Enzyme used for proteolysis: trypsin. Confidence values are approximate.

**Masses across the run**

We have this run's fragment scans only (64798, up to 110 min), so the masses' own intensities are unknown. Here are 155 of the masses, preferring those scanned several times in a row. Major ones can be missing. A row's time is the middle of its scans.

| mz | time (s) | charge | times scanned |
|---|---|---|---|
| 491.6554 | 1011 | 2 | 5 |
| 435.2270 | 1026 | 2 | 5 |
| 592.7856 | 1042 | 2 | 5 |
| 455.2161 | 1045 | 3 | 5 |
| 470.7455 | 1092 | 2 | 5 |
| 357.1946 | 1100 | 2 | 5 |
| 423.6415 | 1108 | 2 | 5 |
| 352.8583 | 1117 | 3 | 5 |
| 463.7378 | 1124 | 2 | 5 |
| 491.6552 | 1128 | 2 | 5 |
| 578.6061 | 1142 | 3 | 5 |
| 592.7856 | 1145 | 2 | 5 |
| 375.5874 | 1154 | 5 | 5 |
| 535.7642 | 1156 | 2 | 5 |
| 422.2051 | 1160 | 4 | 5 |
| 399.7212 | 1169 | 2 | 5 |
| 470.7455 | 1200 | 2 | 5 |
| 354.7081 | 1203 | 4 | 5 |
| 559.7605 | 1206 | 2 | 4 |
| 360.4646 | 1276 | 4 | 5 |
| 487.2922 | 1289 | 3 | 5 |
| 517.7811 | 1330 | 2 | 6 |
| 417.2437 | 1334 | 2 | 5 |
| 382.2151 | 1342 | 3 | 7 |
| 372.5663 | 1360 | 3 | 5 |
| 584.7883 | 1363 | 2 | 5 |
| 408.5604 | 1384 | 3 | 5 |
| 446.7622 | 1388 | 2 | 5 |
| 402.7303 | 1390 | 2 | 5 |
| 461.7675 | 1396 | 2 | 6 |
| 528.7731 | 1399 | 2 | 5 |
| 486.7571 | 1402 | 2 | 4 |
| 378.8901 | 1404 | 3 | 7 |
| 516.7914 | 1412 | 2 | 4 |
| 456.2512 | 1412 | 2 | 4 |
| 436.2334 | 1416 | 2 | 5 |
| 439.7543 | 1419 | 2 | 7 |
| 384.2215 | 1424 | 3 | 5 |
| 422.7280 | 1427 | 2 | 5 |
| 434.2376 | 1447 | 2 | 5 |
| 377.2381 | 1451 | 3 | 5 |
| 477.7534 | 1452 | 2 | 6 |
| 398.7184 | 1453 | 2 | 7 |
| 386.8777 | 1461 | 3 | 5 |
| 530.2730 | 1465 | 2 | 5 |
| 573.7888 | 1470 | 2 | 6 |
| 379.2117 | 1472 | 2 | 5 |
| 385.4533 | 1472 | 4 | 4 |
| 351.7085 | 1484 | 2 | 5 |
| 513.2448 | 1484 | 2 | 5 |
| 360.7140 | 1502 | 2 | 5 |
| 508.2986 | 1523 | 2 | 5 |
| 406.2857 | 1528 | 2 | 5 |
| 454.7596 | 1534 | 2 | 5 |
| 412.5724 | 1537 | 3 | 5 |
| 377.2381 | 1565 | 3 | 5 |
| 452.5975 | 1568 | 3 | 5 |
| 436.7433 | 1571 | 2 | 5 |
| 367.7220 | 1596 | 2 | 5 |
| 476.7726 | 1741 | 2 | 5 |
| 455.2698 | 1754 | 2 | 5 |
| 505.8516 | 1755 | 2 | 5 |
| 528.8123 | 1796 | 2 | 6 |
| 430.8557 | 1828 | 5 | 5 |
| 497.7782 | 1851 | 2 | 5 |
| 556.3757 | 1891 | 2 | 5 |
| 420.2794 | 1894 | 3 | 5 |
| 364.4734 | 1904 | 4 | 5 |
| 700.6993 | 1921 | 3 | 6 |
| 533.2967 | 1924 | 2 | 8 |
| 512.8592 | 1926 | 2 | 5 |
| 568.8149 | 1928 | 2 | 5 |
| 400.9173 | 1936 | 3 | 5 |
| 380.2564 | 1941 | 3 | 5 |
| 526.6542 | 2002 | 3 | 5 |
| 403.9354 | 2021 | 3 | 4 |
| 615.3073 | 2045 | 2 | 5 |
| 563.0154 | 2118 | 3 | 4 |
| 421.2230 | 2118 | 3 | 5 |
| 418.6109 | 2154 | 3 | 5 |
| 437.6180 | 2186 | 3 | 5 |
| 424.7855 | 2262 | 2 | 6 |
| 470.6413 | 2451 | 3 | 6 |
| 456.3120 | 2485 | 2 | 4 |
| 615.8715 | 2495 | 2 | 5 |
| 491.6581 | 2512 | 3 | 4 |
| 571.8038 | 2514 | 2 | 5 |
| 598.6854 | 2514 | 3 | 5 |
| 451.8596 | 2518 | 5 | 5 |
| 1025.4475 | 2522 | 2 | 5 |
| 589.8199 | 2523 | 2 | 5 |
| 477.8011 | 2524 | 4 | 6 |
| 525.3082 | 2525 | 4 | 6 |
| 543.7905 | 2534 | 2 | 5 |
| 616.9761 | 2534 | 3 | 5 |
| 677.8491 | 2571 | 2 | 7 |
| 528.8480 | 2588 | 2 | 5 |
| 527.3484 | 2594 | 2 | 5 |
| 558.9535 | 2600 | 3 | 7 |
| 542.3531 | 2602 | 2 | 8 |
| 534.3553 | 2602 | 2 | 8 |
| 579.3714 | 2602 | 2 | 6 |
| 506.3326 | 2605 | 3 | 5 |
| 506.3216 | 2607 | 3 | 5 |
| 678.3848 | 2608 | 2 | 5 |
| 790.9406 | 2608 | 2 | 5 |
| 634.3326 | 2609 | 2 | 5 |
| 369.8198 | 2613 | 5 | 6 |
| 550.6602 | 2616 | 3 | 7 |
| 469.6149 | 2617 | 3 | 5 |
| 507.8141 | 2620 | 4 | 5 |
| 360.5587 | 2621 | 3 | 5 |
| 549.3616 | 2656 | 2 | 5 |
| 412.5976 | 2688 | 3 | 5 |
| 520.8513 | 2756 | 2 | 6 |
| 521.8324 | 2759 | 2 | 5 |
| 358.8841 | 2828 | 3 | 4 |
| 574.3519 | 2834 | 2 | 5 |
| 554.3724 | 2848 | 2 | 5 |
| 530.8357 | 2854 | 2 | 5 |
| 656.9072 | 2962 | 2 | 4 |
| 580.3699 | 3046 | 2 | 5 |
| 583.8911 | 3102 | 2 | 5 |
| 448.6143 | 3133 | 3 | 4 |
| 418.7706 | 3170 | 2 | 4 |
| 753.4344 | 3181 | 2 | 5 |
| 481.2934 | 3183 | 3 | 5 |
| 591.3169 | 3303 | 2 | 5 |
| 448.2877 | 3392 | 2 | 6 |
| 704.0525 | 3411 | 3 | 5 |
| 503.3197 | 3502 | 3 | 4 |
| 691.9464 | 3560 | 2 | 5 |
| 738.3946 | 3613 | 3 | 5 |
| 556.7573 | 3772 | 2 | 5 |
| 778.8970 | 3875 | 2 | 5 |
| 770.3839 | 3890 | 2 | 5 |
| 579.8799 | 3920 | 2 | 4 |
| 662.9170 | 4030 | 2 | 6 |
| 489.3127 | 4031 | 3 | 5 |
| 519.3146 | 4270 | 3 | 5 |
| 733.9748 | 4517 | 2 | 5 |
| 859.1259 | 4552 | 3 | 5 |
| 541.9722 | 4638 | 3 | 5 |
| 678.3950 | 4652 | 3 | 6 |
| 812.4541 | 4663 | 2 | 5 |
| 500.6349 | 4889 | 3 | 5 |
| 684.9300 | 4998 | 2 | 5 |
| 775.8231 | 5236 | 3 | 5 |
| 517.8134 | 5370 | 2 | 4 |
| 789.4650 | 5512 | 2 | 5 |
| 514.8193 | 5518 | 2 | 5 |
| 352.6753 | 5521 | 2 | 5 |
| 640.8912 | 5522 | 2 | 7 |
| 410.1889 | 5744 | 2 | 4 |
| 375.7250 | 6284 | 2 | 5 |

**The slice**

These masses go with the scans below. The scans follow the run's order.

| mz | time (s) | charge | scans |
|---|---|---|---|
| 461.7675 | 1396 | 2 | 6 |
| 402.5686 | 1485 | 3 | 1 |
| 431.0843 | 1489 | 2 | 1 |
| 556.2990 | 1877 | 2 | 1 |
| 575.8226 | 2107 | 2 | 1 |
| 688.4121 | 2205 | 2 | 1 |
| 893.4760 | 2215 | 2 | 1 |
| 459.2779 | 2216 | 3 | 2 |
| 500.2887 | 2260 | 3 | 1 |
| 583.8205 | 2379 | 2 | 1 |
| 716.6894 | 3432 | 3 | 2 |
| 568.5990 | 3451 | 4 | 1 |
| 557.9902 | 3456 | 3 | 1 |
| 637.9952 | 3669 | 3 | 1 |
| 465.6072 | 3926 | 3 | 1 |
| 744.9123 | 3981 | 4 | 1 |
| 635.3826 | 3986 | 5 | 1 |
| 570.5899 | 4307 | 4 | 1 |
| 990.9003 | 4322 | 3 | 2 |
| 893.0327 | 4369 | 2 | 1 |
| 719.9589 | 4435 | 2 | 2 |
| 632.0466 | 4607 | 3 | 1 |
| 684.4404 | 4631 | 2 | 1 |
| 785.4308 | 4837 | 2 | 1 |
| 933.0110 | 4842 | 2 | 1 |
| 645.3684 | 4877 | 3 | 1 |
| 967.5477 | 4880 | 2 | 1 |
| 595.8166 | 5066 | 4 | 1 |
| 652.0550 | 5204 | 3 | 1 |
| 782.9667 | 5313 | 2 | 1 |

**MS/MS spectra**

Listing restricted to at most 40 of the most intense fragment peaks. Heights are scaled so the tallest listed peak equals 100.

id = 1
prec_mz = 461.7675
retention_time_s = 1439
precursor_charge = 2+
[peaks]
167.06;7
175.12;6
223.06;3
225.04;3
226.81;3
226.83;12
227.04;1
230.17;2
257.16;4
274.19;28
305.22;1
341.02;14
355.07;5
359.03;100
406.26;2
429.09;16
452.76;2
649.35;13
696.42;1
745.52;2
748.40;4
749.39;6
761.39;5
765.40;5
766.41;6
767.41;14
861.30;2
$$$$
Candidate peptides: no peptide assigned

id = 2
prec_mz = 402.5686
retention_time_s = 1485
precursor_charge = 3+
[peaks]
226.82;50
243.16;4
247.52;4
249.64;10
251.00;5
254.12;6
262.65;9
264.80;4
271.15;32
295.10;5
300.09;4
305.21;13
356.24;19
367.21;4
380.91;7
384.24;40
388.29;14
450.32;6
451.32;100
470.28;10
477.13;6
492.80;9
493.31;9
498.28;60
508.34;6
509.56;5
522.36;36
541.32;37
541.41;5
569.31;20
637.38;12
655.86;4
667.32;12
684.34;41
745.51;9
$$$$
Candidate peptides:
#1 RNINADAK[+304.2071] (0.99)
Labelled peaks: a2 (243.16); b4²⁺ (249.64); b2-NH3 (254.12); b2 (271.15); cleaved tag (305.21); a3 (356.24); b3-NH3 (367.21); b3 (384.24); y1 (451.32); a4 (470.28); b4 (498.28); y2 (522.36); a5 (541.32); b5 (569.31); y3 (637.38); b6-NH3 (667.32); b6 (684.34)

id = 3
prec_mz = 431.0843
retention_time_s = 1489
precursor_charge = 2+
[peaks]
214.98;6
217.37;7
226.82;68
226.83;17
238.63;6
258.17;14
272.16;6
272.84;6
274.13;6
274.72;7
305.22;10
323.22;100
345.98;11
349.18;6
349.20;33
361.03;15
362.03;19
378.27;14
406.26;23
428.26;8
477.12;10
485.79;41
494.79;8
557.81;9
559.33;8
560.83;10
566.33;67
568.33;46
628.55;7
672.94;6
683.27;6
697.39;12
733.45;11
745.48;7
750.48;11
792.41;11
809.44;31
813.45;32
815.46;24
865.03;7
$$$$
Candidate peptides: no confident match

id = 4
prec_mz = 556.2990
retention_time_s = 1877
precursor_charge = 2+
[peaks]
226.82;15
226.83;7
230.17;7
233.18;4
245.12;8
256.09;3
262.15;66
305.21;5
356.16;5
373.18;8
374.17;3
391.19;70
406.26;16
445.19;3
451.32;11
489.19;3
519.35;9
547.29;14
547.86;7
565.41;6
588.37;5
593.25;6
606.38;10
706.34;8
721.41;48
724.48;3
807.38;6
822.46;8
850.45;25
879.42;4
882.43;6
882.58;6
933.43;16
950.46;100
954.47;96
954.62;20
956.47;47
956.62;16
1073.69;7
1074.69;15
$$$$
Candidate peptides:
#1 [+304.2071]-TLSDESR (0.99)
Labelled peaks: y2-NH3 (245.12); y2 (262.15); cleaved tag (305.21); y3-H2O (373.18); y3-NH3 (374.17); y3 (391.19); b1 (406.26); int. LSDE (445.19); y4-NH3 (489.19); b2 (519.35); precursor-H2O²⁺ (547.29); b3-H2O (588.37); y5 (593.25); b3 (606.38); y6 (706.34); b4 (721.41); b5 (850.45)

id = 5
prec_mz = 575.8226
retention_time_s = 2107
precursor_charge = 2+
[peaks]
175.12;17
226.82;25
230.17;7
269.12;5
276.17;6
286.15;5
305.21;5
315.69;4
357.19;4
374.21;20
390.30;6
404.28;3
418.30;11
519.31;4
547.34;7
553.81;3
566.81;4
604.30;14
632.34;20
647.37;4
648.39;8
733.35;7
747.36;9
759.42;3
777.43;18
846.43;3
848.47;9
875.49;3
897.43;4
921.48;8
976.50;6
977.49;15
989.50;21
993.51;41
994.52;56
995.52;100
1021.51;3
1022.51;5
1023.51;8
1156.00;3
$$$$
Candidate peptides:
#1 [+304.2071]-IETEAQR (0.99)
Labelled peaks: y1 (175.12); y2-NH3 (286.15); cleaved tag (305.21); y3-NH3 (357.19); y3 (374.21); a1 (390.30); b1 (418.30); b2 (547.34); precursor-H2O²⁺ (566.81); y5 (604.30); b3 (648.39); y6 (733.35); b4-H2O (759.42); b4 (777.43); b5 (848.47)

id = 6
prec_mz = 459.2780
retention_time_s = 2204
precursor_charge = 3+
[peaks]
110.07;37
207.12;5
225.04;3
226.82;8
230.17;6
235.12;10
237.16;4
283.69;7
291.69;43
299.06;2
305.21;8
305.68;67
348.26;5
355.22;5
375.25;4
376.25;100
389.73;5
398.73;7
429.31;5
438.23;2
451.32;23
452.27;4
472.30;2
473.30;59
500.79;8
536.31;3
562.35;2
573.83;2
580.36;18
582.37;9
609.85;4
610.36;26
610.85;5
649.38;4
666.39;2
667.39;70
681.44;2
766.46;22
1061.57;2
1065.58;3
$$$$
Candidate peptides:
#1 [+304.2071]-APHVSEK[+304.2071] (0.99)
Labelled peaks: Imm-H (110.07); int. PH-CO (207.12); int. PH (235.12); cleaved tag (305.21); b3²⁺ (305.68); a1 (348.26); b4²⁺ (355.22); b1 (376.25); b5-H2O²⁺ (389.73); b5²⁺ (398.73); y1 (451.32); y5²⁺ (452.27); b2 (473.30); y6²⁺ (500.79); y2-H2O (562.35); y2 (580.36); a3 (582.37); b3 (610.36); y3-H2O (649.38); y3 (667.39); y4 (766.46)

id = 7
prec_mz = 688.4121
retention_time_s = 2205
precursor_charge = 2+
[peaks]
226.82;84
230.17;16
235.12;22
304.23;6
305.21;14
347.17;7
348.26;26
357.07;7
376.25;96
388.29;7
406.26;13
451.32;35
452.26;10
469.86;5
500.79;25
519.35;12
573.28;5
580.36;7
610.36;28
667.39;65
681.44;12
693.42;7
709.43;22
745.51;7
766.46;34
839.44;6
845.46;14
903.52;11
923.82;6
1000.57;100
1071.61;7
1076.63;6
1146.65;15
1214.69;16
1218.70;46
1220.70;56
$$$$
Same neutral mass as scan 6, in a different charge state and at about the same time. The peaks in common include scan 6's b1, b3, y1, y2, y3, y4, y5²⁺ and y6²⁺.
Candidate peptides:
#1 [+304.2071]-APHVSEK[+304.2071] (0.99)
Labelled peaks: int. PH (235.12); cleaved tag (305.21); a1 (348.26); b1 (376.25); y1 (451.32); y5²⁺ (452.26); y6²⁺ (500.79); y2 (580.36); b3 (610.36); y3 (667.39); a4 (681.44); b4 (709.43); y4 (766.46); y5 (903.52); y6 (1000.57)

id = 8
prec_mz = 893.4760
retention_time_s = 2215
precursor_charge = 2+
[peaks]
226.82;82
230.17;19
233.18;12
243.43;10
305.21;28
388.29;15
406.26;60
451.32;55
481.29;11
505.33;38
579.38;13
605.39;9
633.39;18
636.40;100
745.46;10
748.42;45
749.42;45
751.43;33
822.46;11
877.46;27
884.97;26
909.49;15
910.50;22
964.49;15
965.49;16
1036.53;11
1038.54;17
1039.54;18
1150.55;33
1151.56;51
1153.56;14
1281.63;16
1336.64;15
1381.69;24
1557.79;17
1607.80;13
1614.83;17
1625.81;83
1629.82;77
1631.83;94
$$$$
Candidate peptides:
#1 [+304.2071]-TVQDESADGQK[+304.2071] (0.99)
Labelled peaks: cleaved tag (305.21); b1 (406.26); y1 (451.32); b2 (505.33); y2 (579.38); a3 (605.39); b3 (633.39); y3 (636.40); b4 (748.42); y4 (751.43); y5 (822.46); b5 (877.46); precursor-NH3²⁺ (884.97); y6 (909.49); b6 (964.49); b6+i (965.49); y7 (1038.54); y7+i (1039.54); b8 (1150.55); y8 (1153.56); y9 (1281.63)

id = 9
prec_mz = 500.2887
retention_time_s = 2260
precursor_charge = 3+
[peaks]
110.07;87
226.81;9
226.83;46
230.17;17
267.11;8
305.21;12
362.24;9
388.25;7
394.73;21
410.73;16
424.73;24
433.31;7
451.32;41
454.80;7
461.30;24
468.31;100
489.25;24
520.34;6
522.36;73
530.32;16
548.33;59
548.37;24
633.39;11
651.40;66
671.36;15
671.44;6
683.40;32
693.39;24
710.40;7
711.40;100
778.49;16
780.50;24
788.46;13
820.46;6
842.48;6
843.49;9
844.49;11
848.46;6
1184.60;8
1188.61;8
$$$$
Candidate peptides:
#1 [+304.2071]-GVSYHEAK[+304.2071] (0.99)
Labelled peaks: Imm-H (110.07); int. HE (267.11); cleaved tag (305.21); b1 (362.24); y4²⁺ (394.73); b5²⁺ (424.73); a2 (433.31); y1 (451.32); b2 (461.30); b6²⁺ (489.25); a3 (520.34); y2 (522.36); b3-H2O (530.32); y3-H2O (633.39); y3 (651.40); a4 (683.40); b4-H2O (693.39); b4 (711.40); y4 (788.46); a5 (820.46); b5 (848.46)

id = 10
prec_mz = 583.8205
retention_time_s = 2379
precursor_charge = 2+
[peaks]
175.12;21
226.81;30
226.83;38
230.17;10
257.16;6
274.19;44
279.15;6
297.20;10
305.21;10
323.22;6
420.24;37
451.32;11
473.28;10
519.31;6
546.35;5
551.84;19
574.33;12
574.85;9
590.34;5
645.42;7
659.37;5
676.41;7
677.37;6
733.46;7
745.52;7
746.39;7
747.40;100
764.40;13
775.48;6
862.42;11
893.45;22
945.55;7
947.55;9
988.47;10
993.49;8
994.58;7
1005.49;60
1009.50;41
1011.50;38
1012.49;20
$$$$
Candidate peptides:
#1 [+304.2071]-N[+0.9840]GLSSEVR (0.99)
Labelled peaks: y1 (175.12); y2-NH3 (257.16); y2 (274.19); cleaved tag (305.21); b1 (420.24); b3 (590.34); b4-H2O (659.37); b4 (677.37); b5-H2O (746.39); y7 (747.40); b5 (764.40); b6 (893.45)

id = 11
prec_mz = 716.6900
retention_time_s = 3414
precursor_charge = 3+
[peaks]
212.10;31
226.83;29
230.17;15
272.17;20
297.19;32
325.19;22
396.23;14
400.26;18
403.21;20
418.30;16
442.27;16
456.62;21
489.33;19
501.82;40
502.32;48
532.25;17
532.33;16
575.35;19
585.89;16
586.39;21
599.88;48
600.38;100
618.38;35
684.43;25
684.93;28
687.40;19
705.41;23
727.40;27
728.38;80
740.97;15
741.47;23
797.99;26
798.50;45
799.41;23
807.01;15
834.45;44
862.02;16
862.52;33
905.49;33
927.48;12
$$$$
Candidate peptides:
#1 [+304.2071]-LAESEASNDQAPVQ[+0.9840]MPR (0.99)
Labelled peaks: y2 (272.17); int. QAPV (396.23); y3 (403.21); b1 (418.30); b2 (489.33); y4 (532.25); b3 (618.38); b4-H2O (687.40); b4 (705.41); y6 (728.38); y7 (799.41); b5 (834.45); b6 (905.49); y8 (927.48)

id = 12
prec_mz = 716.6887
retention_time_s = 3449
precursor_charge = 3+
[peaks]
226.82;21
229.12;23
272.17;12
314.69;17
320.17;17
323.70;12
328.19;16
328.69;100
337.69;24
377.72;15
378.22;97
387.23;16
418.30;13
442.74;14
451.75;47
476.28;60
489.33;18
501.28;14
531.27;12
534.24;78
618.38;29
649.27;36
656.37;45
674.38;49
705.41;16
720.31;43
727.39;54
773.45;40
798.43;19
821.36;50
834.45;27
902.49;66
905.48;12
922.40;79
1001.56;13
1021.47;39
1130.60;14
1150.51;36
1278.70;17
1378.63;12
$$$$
Same precursor as scan 11. A modification may sit on another residue here, which would move the fragments between the two sites. The peaks in common include scan 11's b1, b2, b3, b4, b5, b6 and y2.
Candidate peptides:
#1 [+304.2071]-LAESEASN[+0.9840]DQAPVQMPR (0.60)
#2 [+304.2071]-LAESEASNDQ[+0.9840]APVQMPR (0.40)
Labelled peaks under the best match: y2 (272.17); b1 (418.30); b2 (489.33); y4 (531.27); b3 (618.38); b4 (705.41); y6 (727.39); y7 (798.43); y15-H2O²⁺ (821.36); b5 (834.45); b6 (905.48)

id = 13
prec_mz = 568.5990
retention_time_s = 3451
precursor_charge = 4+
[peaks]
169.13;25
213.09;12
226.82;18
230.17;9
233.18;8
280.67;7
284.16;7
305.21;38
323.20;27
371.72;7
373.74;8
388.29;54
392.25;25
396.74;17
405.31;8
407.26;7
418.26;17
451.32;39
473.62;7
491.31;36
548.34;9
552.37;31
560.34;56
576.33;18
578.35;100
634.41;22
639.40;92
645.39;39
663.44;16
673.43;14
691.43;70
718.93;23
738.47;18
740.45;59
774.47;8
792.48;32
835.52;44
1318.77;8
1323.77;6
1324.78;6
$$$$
Candidate peptides:
#1 [+304.2071]-SVSLTPDK[+304.2071]PVSTK[+304.2071] (0.99)
Labelled peaks: int. PD (213.09); int. PVS (284.16); cleaved tag (305.21); b1 (392.25); y5²⁺ (418.26); y1 (451.32); b2 (491.31); int. DK[+304.2071] (548.34); y2 (552.37); b3-H2O (560.34); b3 (578.35); y6²⁺ (634.41); y3 (639.40); int. PDK[+304.2071] (645.39); a4 (663.44); b4 (691.43); b8²⁺ (718.93); y4 (738.47); y8²⁺ (740.45); b5-H2O (774.47); b5 (792.48); y5 (835.52)

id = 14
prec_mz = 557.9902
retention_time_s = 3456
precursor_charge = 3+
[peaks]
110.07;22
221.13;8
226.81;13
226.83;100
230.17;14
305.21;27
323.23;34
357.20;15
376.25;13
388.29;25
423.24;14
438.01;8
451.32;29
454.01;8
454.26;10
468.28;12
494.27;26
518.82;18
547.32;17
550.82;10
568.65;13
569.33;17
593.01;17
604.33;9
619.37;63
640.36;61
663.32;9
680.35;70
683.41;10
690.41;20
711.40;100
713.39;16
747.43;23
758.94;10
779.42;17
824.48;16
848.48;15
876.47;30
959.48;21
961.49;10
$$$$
Candidate peptides:
#1 [+304.2071]-YTAAITGAE[-18.0106]GK[+304.2071] (0.85)
Labelled peaks: cleaved tag (305.21); y1 (451.32); b1 (468.28); b2 (569.33); y3 (619.37); b3 (640.36); a4 (683.41); y4 (690.41); b4 (711.40); y5 (747.43); b5 (824.48); y6 (848.48)

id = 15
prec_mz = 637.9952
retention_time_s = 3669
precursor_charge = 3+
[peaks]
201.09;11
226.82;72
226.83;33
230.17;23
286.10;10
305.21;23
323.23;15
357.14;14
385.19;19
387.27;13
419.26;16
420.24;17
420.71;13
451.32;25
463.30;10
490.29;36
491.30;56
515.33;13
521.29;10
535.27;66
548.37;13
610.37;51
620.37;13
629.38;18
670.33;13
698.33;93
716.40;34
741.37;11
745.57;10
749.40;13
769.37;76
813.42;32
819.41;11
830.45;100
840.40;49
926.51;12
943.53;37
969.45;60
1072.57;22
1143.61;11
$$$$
Candidate peptides:
#1 [+304.2071]-DSFDAELNSNQLVR (0.40)
#2 [+304.2071]-DSFADELNSNQLVR (0.35)
Labelled peaks under the best match: int. AE (201.09); cleaved tag (305.21); y3 (387.27); b1 (420.24); y4 (515.33); y5 (629.38); y6 (716.40); a4 (741.37); b4 (769.37); y7-NH3 (813.42); y7 (830.45); b5 (840.40); y8-NH3 (926.51); y8 (943.53); b6 (969.45); y9 (1072.57); y10 (1143.61)

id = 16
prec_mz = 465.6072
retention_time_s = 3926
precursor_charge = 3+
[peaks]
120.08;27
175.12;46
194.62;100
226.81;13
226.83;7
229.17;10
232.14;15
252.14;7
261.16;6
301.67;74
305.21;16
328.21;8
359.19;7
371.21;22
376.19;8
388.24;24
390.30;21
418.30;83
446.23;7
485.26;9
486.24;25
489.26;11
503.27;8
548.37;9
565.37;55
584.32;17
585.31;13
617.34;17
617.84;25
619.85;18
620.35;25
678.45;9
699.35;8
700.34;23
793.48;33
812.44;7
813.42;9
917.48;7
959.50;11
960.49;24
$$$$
Candidate peptides:
#1 [+304.2071]-IFLDVDGRR (0.99)
Labelled peaks: Imm-F (120.08); y1 (175.12); y3²⁺ (194.62); y4²⁺ (252.14); int. FL (261.16); y5²⁺ (301.67); cleaved tag (305.21); y6²⁺ (359.19); y3-NH3 (371.21); int. FLD (376.19); y3 (388.24); a1 (390.30); b1 (418.30); y4-H2O (485.26); y4-NH3 (486.24); y8²⁺ (489.26); y4 (503.27); b2 (565.37); y5-H2O (584.32); y5-NH3 (585.31); b3 (678.45); y6-H2O (699.35); y6-NH3 (700.34); b4 (793.48); y7-H2O (812.44); y7-NH3 (813.42); y8-H2O (959.50); y8-NH3 (960.49)

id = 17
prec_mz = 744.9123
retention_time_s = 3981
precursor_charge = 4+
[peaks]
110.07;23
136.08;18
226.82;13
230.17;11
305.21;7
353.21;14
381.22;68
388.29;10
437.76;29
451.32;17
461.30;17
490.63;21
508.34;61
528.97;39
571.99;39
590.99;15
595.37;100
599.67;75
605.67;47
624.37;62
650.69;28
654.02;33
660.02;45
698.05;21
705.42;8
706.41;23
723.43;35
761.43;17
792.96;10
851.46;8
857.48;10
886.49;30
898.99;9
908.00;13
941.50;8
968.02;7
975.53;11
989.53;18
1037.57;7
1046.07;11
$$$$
Candidate peptides:
#1 [+304.2071]-GVYHLYK[+304.2071]DETYLYQSGK[+304.2071] (0.99)
Labelled peaks: Imm-H (110.07); Imm-Y (136.08); cleaved tag (305.21); y4-H2O²⁺ (353.21); b4²⁺ (381.22); b5²⁺ (437.76); y1 (451.32); b2 (461.30); b7³⁺ (490.63); y2 (508.34); b8³⁺ (528.97); b9³⁺ (571.99); y3 (595.37); b10³⁺ (605.67); b3 (624.37); b11³⁺ (660.02); y4-H2O (705.42); y4-NH3 (706.41); y4 (723.43); b4 (761.43); b8²⁺ (792.96); b9²⁺ (857.48); y5 (886.49); b10-H2O²⁺ (898.99); b10²⁺ (908.00); b11²⁺ (989.53); b6 (1037.57); b12²⁺ (1046.07)

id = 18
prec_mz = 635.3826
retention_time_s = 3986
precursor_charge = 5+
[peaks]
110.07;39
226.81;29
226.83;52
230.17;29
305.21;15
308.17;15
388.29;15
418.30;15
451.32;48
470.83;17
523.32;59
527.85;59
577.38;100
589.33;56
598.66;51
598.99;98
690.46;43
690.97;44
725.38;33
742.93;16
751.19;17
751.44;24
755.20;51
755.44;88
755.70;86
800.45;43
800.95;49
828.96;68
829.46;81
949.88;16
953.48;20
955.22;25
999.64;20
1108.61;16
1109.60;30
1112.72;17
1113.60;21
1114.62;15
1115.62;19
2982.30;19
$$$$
Candidate peptides:
#1 [+304.2071]-FDGTVEVK[+304.2071]DGHLIVNGK[+304.2071]K[+304.2071] (0.99)
Labelled peaks: Imm-H (110.07); cleaved tag (305.21); int. GHL (308.17); y1 (451.32); y3²⁺ (470.83); y4²⁺ (527.85); y5²⁺ (577.38); b11³⁺ (598.66); b11³⁺+i (598.99); y7²⁺ (690.46); y7²⁺+i (690.97); b4 (725.38); b8²⁺ (742.93); b9²⁺ (800.45); b9²⁺+i (800.95); b10²⁺ (828.96); b10²⁺+i (829.46); b6 (953.48); b15-NH3²⁺ (1108.61)

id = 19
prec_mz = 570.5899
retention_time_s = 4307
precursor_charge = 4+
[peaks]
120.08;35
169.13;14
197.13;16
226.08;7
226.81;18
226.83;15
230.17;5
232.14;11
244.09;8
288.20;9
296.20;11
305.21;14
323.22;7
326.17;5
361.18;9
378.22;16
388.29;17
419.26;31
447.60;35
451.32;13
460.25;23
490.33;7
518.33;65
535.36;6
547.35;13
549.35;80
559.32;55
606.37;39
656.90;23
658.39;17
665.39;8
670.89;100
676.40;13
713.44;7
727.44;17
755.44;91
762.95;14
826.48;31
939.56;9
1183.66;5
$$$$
Candidate peptides:
#1 [+304.2071]-NVFK[+304.2071]NEIAPVVVEGR (0.99)
Labelled peaks: Imm-F (120.08); int. PV-CO (169.13); int. PV (197.13); int. NE-H2O (226.08); y2 (232.14); int. NE (244.09); int. PVV (296.20); cleaved tag (305.21); y3 (361.18); y7²⁺ (378.22); b1 (419.26); y4 (460.25); a2 (490.33); b2 (518.33); int. K[+304.2071]N (547.35); b4²⁺ (549.35); y5 (559.32); b5²⁺ (606.37); y6 (658.39); b3 (665.39); b6²⁺ (670.89); int. K[+304.2071]NE (676.40); b7²⁺ (727.44); y7 (755.44); b8²⁺ (762.95); y8 (826.48); y9 (939.56)

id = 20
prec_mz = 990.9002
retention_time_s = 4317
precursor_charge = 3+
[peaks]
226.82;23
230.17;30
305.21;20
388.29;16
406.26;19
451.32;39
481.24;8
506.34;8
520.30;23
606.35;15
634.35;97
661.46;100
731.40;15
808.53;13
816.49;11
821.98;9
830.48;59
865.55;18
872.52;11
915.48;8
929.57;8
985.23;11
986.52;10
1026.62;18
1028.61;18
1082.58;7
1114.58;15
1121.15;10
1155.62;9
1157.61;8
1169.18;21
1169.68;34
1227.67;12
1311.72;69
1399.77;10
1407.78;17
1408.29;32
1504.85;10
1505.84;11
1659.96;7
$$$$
Candidate peptides:
#1 [+304.2071]-TNNPPSAQIK[+304.2071]PGEYGFPLK[+304.2071] (0.99)
Labelled peaks: cleaved tag (305.21); b1 (406.26); y1 (451.32); int. PPSAQ (481.24); b2 (520.30); a3 (606.35); b3 (634.35); y3 (661.46); b4 (731.40); y4 (808.53); b10-NH3²⁺ (821.98); b10²⁺ (830.48); y5 (865.55); y10²⁺ (872.52); b6 (915.48); int. PSAQIK[+304.2071] (929.57); precursor-NH3³⁺ (985.23); b7 (986.52); y6 (1028.61); b8 (1114.58); b16²⁺ (1155.62); y16²⁺ (1169.18); y16²⁺+i (1169.68); b9 (1227.67); y9 (1311.72); b10 (1659.96)

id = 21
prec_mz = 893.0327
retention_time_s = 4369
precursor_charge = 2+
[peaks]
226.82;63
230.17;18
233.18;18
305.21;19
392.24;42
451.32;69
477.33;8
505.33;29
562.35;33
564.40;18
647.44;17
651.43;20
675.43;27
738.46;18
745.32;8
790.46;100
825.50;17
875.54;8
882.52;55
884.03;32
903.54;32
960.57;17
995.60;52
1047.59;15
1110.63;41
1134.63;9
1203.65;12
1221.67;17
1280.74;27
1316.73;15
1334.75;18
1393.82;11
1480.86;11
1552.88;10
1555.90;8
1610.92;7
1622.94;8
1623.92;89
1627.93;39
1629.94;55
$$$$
Candidate peptides:
#1 [+304.2071]-SLGIDIGSSSIK[+304.2071] (0.99)
Labelled peaks: cleaved tag (305.21); b1 (392.24); y1 (451.32); a2 (477.33); b2 (505.33); b3 (562.35); y2 (564.40); a4 (647.44); y3 (651.43); b4 (675.43); y4 (738.46); b5 (790.46); y5 (825.50); y6 (882.52); precursor-H2O²⁺ (884.03); b6 (903.54); b7 (960.57); y7 (995.60); b8 (1047.59); y8 (1110.63); b9 (1134.63); b10-H2O (1203.65); b10 (1221.67); y10 (1280.74); b11-H2O (1316.73); b11 (1334.75); y11 (1393.82)

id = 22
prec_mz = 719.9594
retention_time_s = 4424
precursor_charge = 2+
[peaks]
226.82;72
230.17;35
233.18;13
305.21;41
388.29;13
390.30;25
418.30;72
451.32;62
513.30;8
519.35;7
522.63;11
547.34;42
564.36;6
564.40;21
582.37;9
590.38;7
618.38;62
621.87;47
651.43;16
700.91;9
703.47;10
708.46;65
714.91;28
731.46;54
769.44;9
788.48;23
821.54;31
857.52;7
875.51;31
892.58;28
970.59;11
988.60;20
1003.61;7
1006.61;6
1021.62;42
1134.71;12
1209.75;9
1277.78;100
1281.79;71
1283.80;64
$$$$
Candidate peptides:
#1 [+304.2071]-IEALGSLK[+304.2071] (0.99)
Labelled peaks: cleaved tag (305.21); a1 (390.30); b1 (418.30); y1 (451.32); a2 (519.35); b2 (547.34); y2 (564.40); a3 (590.38); b3 (618.38); y3 (651.43); a4 (703.47); y4 (708.46); b4 (731.46); b5 (788.48); y5 (821.54); b6 (875.51); y6 (892.58); b7-H2O (970.59); b7 (988.60); y7-H2O (1003.61); y7 (1021.62)

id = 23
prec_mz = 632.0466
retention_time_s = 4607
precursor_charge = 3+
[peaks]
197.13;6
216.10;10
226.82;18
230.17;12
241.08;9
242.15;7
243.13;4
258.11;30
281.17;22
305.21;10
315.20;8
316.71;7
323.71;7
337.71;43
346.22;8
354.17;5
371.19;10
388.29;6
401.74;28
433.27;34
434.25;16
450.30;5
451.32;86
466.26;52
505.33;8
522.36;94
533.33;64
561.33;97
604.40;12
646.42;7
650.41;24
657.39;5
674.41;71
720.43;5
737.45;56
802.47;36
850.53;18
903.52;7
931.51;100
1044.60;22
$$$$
Candidate peptides:
#1 [+304.2071]-QQLQEILSQAK[+304.2071] (0.99)
Labelled peaks: int. SQ (216.10); int. QL (242.15); int. EI (243.13); int. QE (258.11); cleaved tag (305.21); int. LQE (371.19); b1 (433.27); y1 (451.32); y2-NH3 (505.33); y2 (522.36); b2 (561.33); a3 (646.42); y3 (650.41); b3-NH3 (657.39); b3 (674.41); y4 (737.45); b4 (802.47); y5 (850.53); a5 (903.52); b5 (931.51); b6 (1044.60)

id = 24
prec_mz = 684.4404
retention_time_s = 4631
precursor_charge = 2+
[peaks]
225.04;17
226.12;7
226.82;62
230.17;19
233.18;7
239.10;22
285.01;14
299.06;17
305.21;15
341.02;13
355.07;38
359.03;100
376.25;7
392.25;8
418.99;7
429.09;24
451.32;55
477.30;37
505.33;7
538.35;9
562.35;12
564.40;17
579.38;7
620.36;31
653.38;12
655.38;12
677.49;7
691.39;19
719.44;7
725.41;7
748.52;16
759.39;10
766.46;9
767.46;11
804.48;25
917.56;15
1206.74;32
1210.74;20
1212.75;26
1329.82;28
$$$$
Candidate peptides:
#1 [+304.2071]-SLDALLK[+304.2071] (0.85)
#2 [+304.2071]-SIDAIIK[+304.2071] (0.15)
Labelled peaks under the best match: cleaved tag (305.21); b1 (392.25); y1 (451.32); b2 (505.33); y2 (564.40); b3 (620.36); y3 (677.49); b4 (691.39); y4 (748.52); b5 (804.48); b6 (917.56)

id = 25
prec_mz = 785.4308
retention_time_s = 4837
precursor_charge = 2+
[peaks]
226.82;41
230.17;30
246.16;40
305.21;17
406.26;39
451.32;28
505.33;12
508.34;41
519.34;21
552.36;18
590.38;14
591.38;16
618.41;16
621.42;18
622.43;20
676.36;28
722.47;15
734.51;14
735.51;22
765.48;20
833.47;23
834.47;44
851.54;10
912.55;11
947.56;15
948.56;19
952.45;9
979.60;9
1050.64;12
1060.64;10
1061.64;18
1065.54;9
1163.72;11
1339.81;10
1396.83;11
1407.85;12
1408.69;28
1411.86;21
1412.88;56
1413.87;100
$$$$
Candidate peptides:
#1 [+304.2071]-TVLFFPAEDAR (0.99)
Labelled peaks: y2 (246.16); cleaved tag (305.21); b1 (406.26); b2 (505.33); b3 (618.41); b4 (765.48); b5 (912.55); y8 (952.45); y9 (1065.54)

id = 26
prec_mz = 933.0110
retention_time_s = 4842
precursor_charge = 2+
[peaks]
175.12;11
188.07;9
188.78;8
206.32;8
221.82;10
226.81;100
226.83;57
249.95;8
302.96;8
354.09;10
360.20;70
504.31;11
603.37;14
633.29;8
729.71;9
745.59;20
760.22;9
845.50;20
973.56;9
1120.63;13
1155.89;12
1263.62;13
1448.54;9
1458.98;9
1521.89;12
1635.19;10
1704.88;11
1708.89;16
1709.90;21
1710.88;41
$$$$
Candidate peptides:
#1 [+304.2071]-QAVLEQFLGTNGQR (0.99)
Labelled peaks: y1 (175.12); y3 (360.20); b2 (504.31); b3 (603.37); b5 (845.50); b6 (973.56); b7 (1120.63)

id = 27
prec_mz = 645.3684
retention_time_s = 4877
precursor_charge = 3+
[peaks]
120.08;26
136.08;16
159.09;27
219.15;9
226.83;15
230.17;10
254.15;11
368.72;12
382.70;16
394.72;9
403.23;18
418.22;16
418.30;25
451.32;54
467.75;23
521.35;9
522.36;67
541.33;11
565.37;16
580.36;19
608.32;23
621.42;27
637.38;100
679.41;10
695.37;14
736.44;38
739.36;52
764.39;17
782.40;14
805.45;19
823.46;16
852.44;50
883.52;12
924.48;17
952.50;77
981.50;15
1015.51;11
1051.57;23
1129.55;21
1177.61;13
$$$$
Candidate peptides:
#1 [+304.2071]-LFNGSEVFVGEK[+304.2071] (0.99)
Labelled peaks: Imm-F (120.08); b1 (418.30); y1 (451.32); b2 (565.37); y2 (580.36); y3 (637.38); b3 (679.41); b5-H2O (805.45); b5 (823.46); y5 (883.52); b6 (952.50); b7 (1051.57)
Likely co-fragmented peptide: [+304.2071]-SSEMLYNWVAK[+304.2071] (3+), giving y2 (522.36); b3 (608.32); y3 (621.42); b4 (739.36); b5 (852.44); b6 (1015.51); b7 (1129.55)

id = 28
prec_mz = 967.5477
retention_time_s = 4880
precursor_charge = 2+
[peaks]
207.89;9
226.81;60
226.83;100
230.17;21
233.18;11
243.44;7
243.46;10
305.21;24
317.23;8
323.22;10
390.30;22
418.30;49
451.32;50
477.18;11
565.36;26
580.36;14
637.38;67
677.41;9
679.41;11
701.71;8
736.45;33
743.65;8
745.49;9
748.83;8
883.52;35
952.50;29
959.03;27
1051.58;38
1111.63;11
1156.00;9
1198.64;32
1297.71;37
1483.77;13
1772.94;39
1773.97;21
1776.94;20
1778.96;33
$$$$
Same neutral mass as scan 27, in a different charge state and at about the same time. Shared peaks include scan 27's b2, b3, b6, b7, y1, y2, y3 and y5.
Candidate peptides:
#1 [+304.2071]-LFNGSEVFVGEK[+304.2071] (0.99)
Labelled peaks: cleaved tag (305.21); a1 (390.30); b1 (418.30); y1 (451.32); b2 (565.36); y2 (580.36); y3 (637.38); b3 (679.41); y4 (736.45); y5 (883.52); b6 (952.50); precursor-NH3²⁺ (959.03); b7 (1051.58); y7 (1111.63); b8 (1198.64); b9 (1297.71); b11 (1483.77)

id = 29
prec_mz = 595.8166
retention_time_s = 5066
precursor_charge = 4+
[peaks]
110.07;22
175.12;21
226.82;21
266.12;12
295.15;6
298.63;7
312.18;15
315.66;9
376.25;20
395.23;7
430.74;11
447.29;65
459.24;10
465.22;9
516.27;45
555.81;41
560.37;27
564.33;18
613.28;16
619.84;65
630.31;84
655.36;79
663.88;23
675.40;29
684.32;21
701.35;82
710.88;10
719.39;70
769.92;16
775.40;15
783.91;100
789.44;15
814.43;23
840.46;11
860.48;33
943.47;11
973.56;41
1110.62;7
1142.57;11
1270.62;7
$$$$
Candidate peptides:
#1 [+304.2071]-AAIDNAIHQAQELANGFHR (0.99)
Labelled peaks: Imm-H (110.07); y1 (175.12); int. HQ (266.12); y2-NH3 (295.15); y2 (312.18); y5²⁺ (315.66); b1 (376.25); b2 (447.29); y3 (459.24); int. HQAQ (465.22); y4 (516.27); b8²⁺ (555.81); b3 (560.37); y5-NH3 (613.28); b9²⁺ (619.84); y5 (630.31); b10²⁺ (655.36); b4 (675.40); y6-NH3 (684.32); y6 (701.35); b11-NH3²⁺ (710.88); b11²⁺ (719.39); b12-NH3²⁺ (775.40); b12²⁺ (783.91); b5 (789.44); y7 (814.43); b13²⁺ (840.46); b6 (860.48); y8 (943.47); b7 (973.56); b8 (1110.62); y10 (1142.57); y11 (1270.62)

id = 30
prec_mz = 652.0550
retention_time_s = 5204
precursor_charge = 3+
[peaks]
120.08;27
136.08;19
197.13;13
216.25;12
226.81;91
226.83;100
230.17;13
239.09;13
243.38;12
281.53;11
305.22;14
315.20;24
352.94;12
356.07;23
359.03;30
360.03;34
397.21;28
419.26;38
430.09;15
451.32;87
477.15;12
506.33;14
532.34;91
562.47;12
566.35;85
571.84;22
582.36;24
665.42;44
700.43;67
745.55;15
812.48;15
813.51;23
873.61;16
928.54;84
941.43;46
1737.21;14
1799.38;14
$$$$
Candidate peptides:
#1 [+304.2071]-NLPALDITFVDK[+304.2071] (0.99)
Labelled peaks: Imm-F (120.08); cleaved tag (305.22); int. PALD (397.21); b1 (419.26); y1 (451.32); b2 (532.34); y2 (566.35); y3 (665.42); b4 (700.43); y4 (812.48); b5 (813.51); b6 (928.54)

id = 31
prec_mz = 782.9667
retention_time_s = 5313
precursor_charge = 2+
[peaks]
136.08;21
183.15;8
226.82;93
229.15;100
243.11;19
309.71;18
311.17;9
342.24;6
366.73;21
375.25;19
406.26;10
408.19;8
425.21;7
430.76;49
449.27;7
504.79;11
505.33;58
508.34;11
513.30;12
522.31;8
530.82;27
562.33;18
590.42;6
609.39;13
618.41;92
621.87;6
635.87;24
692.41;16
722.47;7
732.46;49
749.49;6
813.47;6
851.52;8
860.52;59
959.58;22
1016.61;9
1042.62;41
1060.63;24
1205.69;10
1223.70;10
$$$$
Candidate peptides:
#1 [+304.2071]-TVINQVTYLPI (0.99)
Labelled peaks: Imm-Y (136.08); y2 (229.15); int. NQ (243.11); y3 (342.24); b1 (406.26); b2 (505.33); a3 (590.42); b3 (618.41); b4 (732.46); b5 (860.52); b6 (959.58); b7-H2O (1042.62); b7 (1060.63); b8-H2O (1205.69); b8 (1223.70)

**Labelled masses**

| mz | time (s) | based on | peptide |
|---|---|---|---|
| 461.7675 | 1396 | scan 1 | unlabelled |
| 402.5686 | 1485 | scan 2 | RNINADAK[+304.2071] |
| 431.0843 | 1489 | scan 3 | unlabelled |
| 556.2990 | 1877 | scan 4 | [+304.2071]-TLSDESR |
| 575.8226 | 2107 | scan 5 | [+304.2071]-IETEAQR |
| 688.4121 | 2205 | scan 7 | [+304.2071]-APHVSEK[+304.2071] |
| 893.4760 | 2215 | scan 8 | [+304.2071]-TVQDESADGQK[+304.2071] |
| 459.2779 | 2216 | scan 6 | [+304.2071]-APHVSEK[+304.2071] |
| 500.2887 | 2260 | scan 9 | [+304.2071]-GVSYHEAK[+304.2071] |
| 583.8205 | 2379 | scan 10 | [+304.2071]-N[+0.9840]GLSSEVR |
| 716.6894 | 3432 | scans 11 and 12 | [+304.2071]-LAESEASNDQAPVQ[+0.9840]MPR |
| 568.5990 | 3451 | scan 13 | [+304.2071]-SVSLTPDK[+304.2071]PVSTK[+304.2071] |
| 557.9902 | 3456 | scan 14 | [+304.2071]-YTAAITGAE[-18.0106]GK[+304.2071] |
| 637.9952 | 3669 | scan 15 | [+304.2071]-DSFDAELNSNQLVR (only a guess) |
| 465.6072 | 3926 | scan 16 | [+304.2071]-IFLDVDGRR |
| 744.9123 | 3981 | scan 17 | [+304.2071]-GVYHLYK[+304.2071]DETYLYQSGK[+304.2071] |
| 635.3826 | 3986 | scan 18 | [+304.2071]-FDGTVEVK[+304.2071]DGHLIVNGK[+304.2071]K[+304.2071] |
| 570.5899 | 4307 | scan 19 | [+304.2071]-NVFK[+304.2071]NEIAPVVVEGR |
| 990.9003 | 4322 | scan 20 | [+304.2071]-TNNPPSAQIK[+304.2071]PGEYGFPLK[+304.2071] |
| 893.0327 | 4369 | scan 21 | [+304.2071]-SLGIDIGSSSIK[+304.2071] |
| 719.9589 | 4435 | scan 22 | [+304.2071]-IEALGSLK[+304.2071] |
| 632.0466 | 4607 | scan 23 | [+304.2071]-QQLQEILSQAK[+304.2071] |
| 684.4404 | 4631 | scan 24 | [+304.2071]-SLDALLK[+304.2071] |
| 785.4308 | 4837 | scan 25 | [+304.2071]-TVLFFPAEDAR |
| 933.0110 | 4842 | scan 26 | [+304.2071]-QAVLEQFLGTNGQR |
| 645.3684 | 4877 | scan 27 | [+304.2071]-LFNGSEVFVGEK[+304.2071] |
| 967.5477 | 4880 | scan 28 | [+304.2071]-LFNGSEVFVGEK[+304.2071] |
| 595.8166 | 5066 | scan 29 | [+304.2071]-AAIDNAIHQAQELANGFHR |
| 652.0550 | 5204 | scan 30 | [+304.2071]-NLPALDITFVDK[+304.2071] |
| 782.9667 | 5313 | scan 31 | [+304.2071]-TVINQVTYLPI |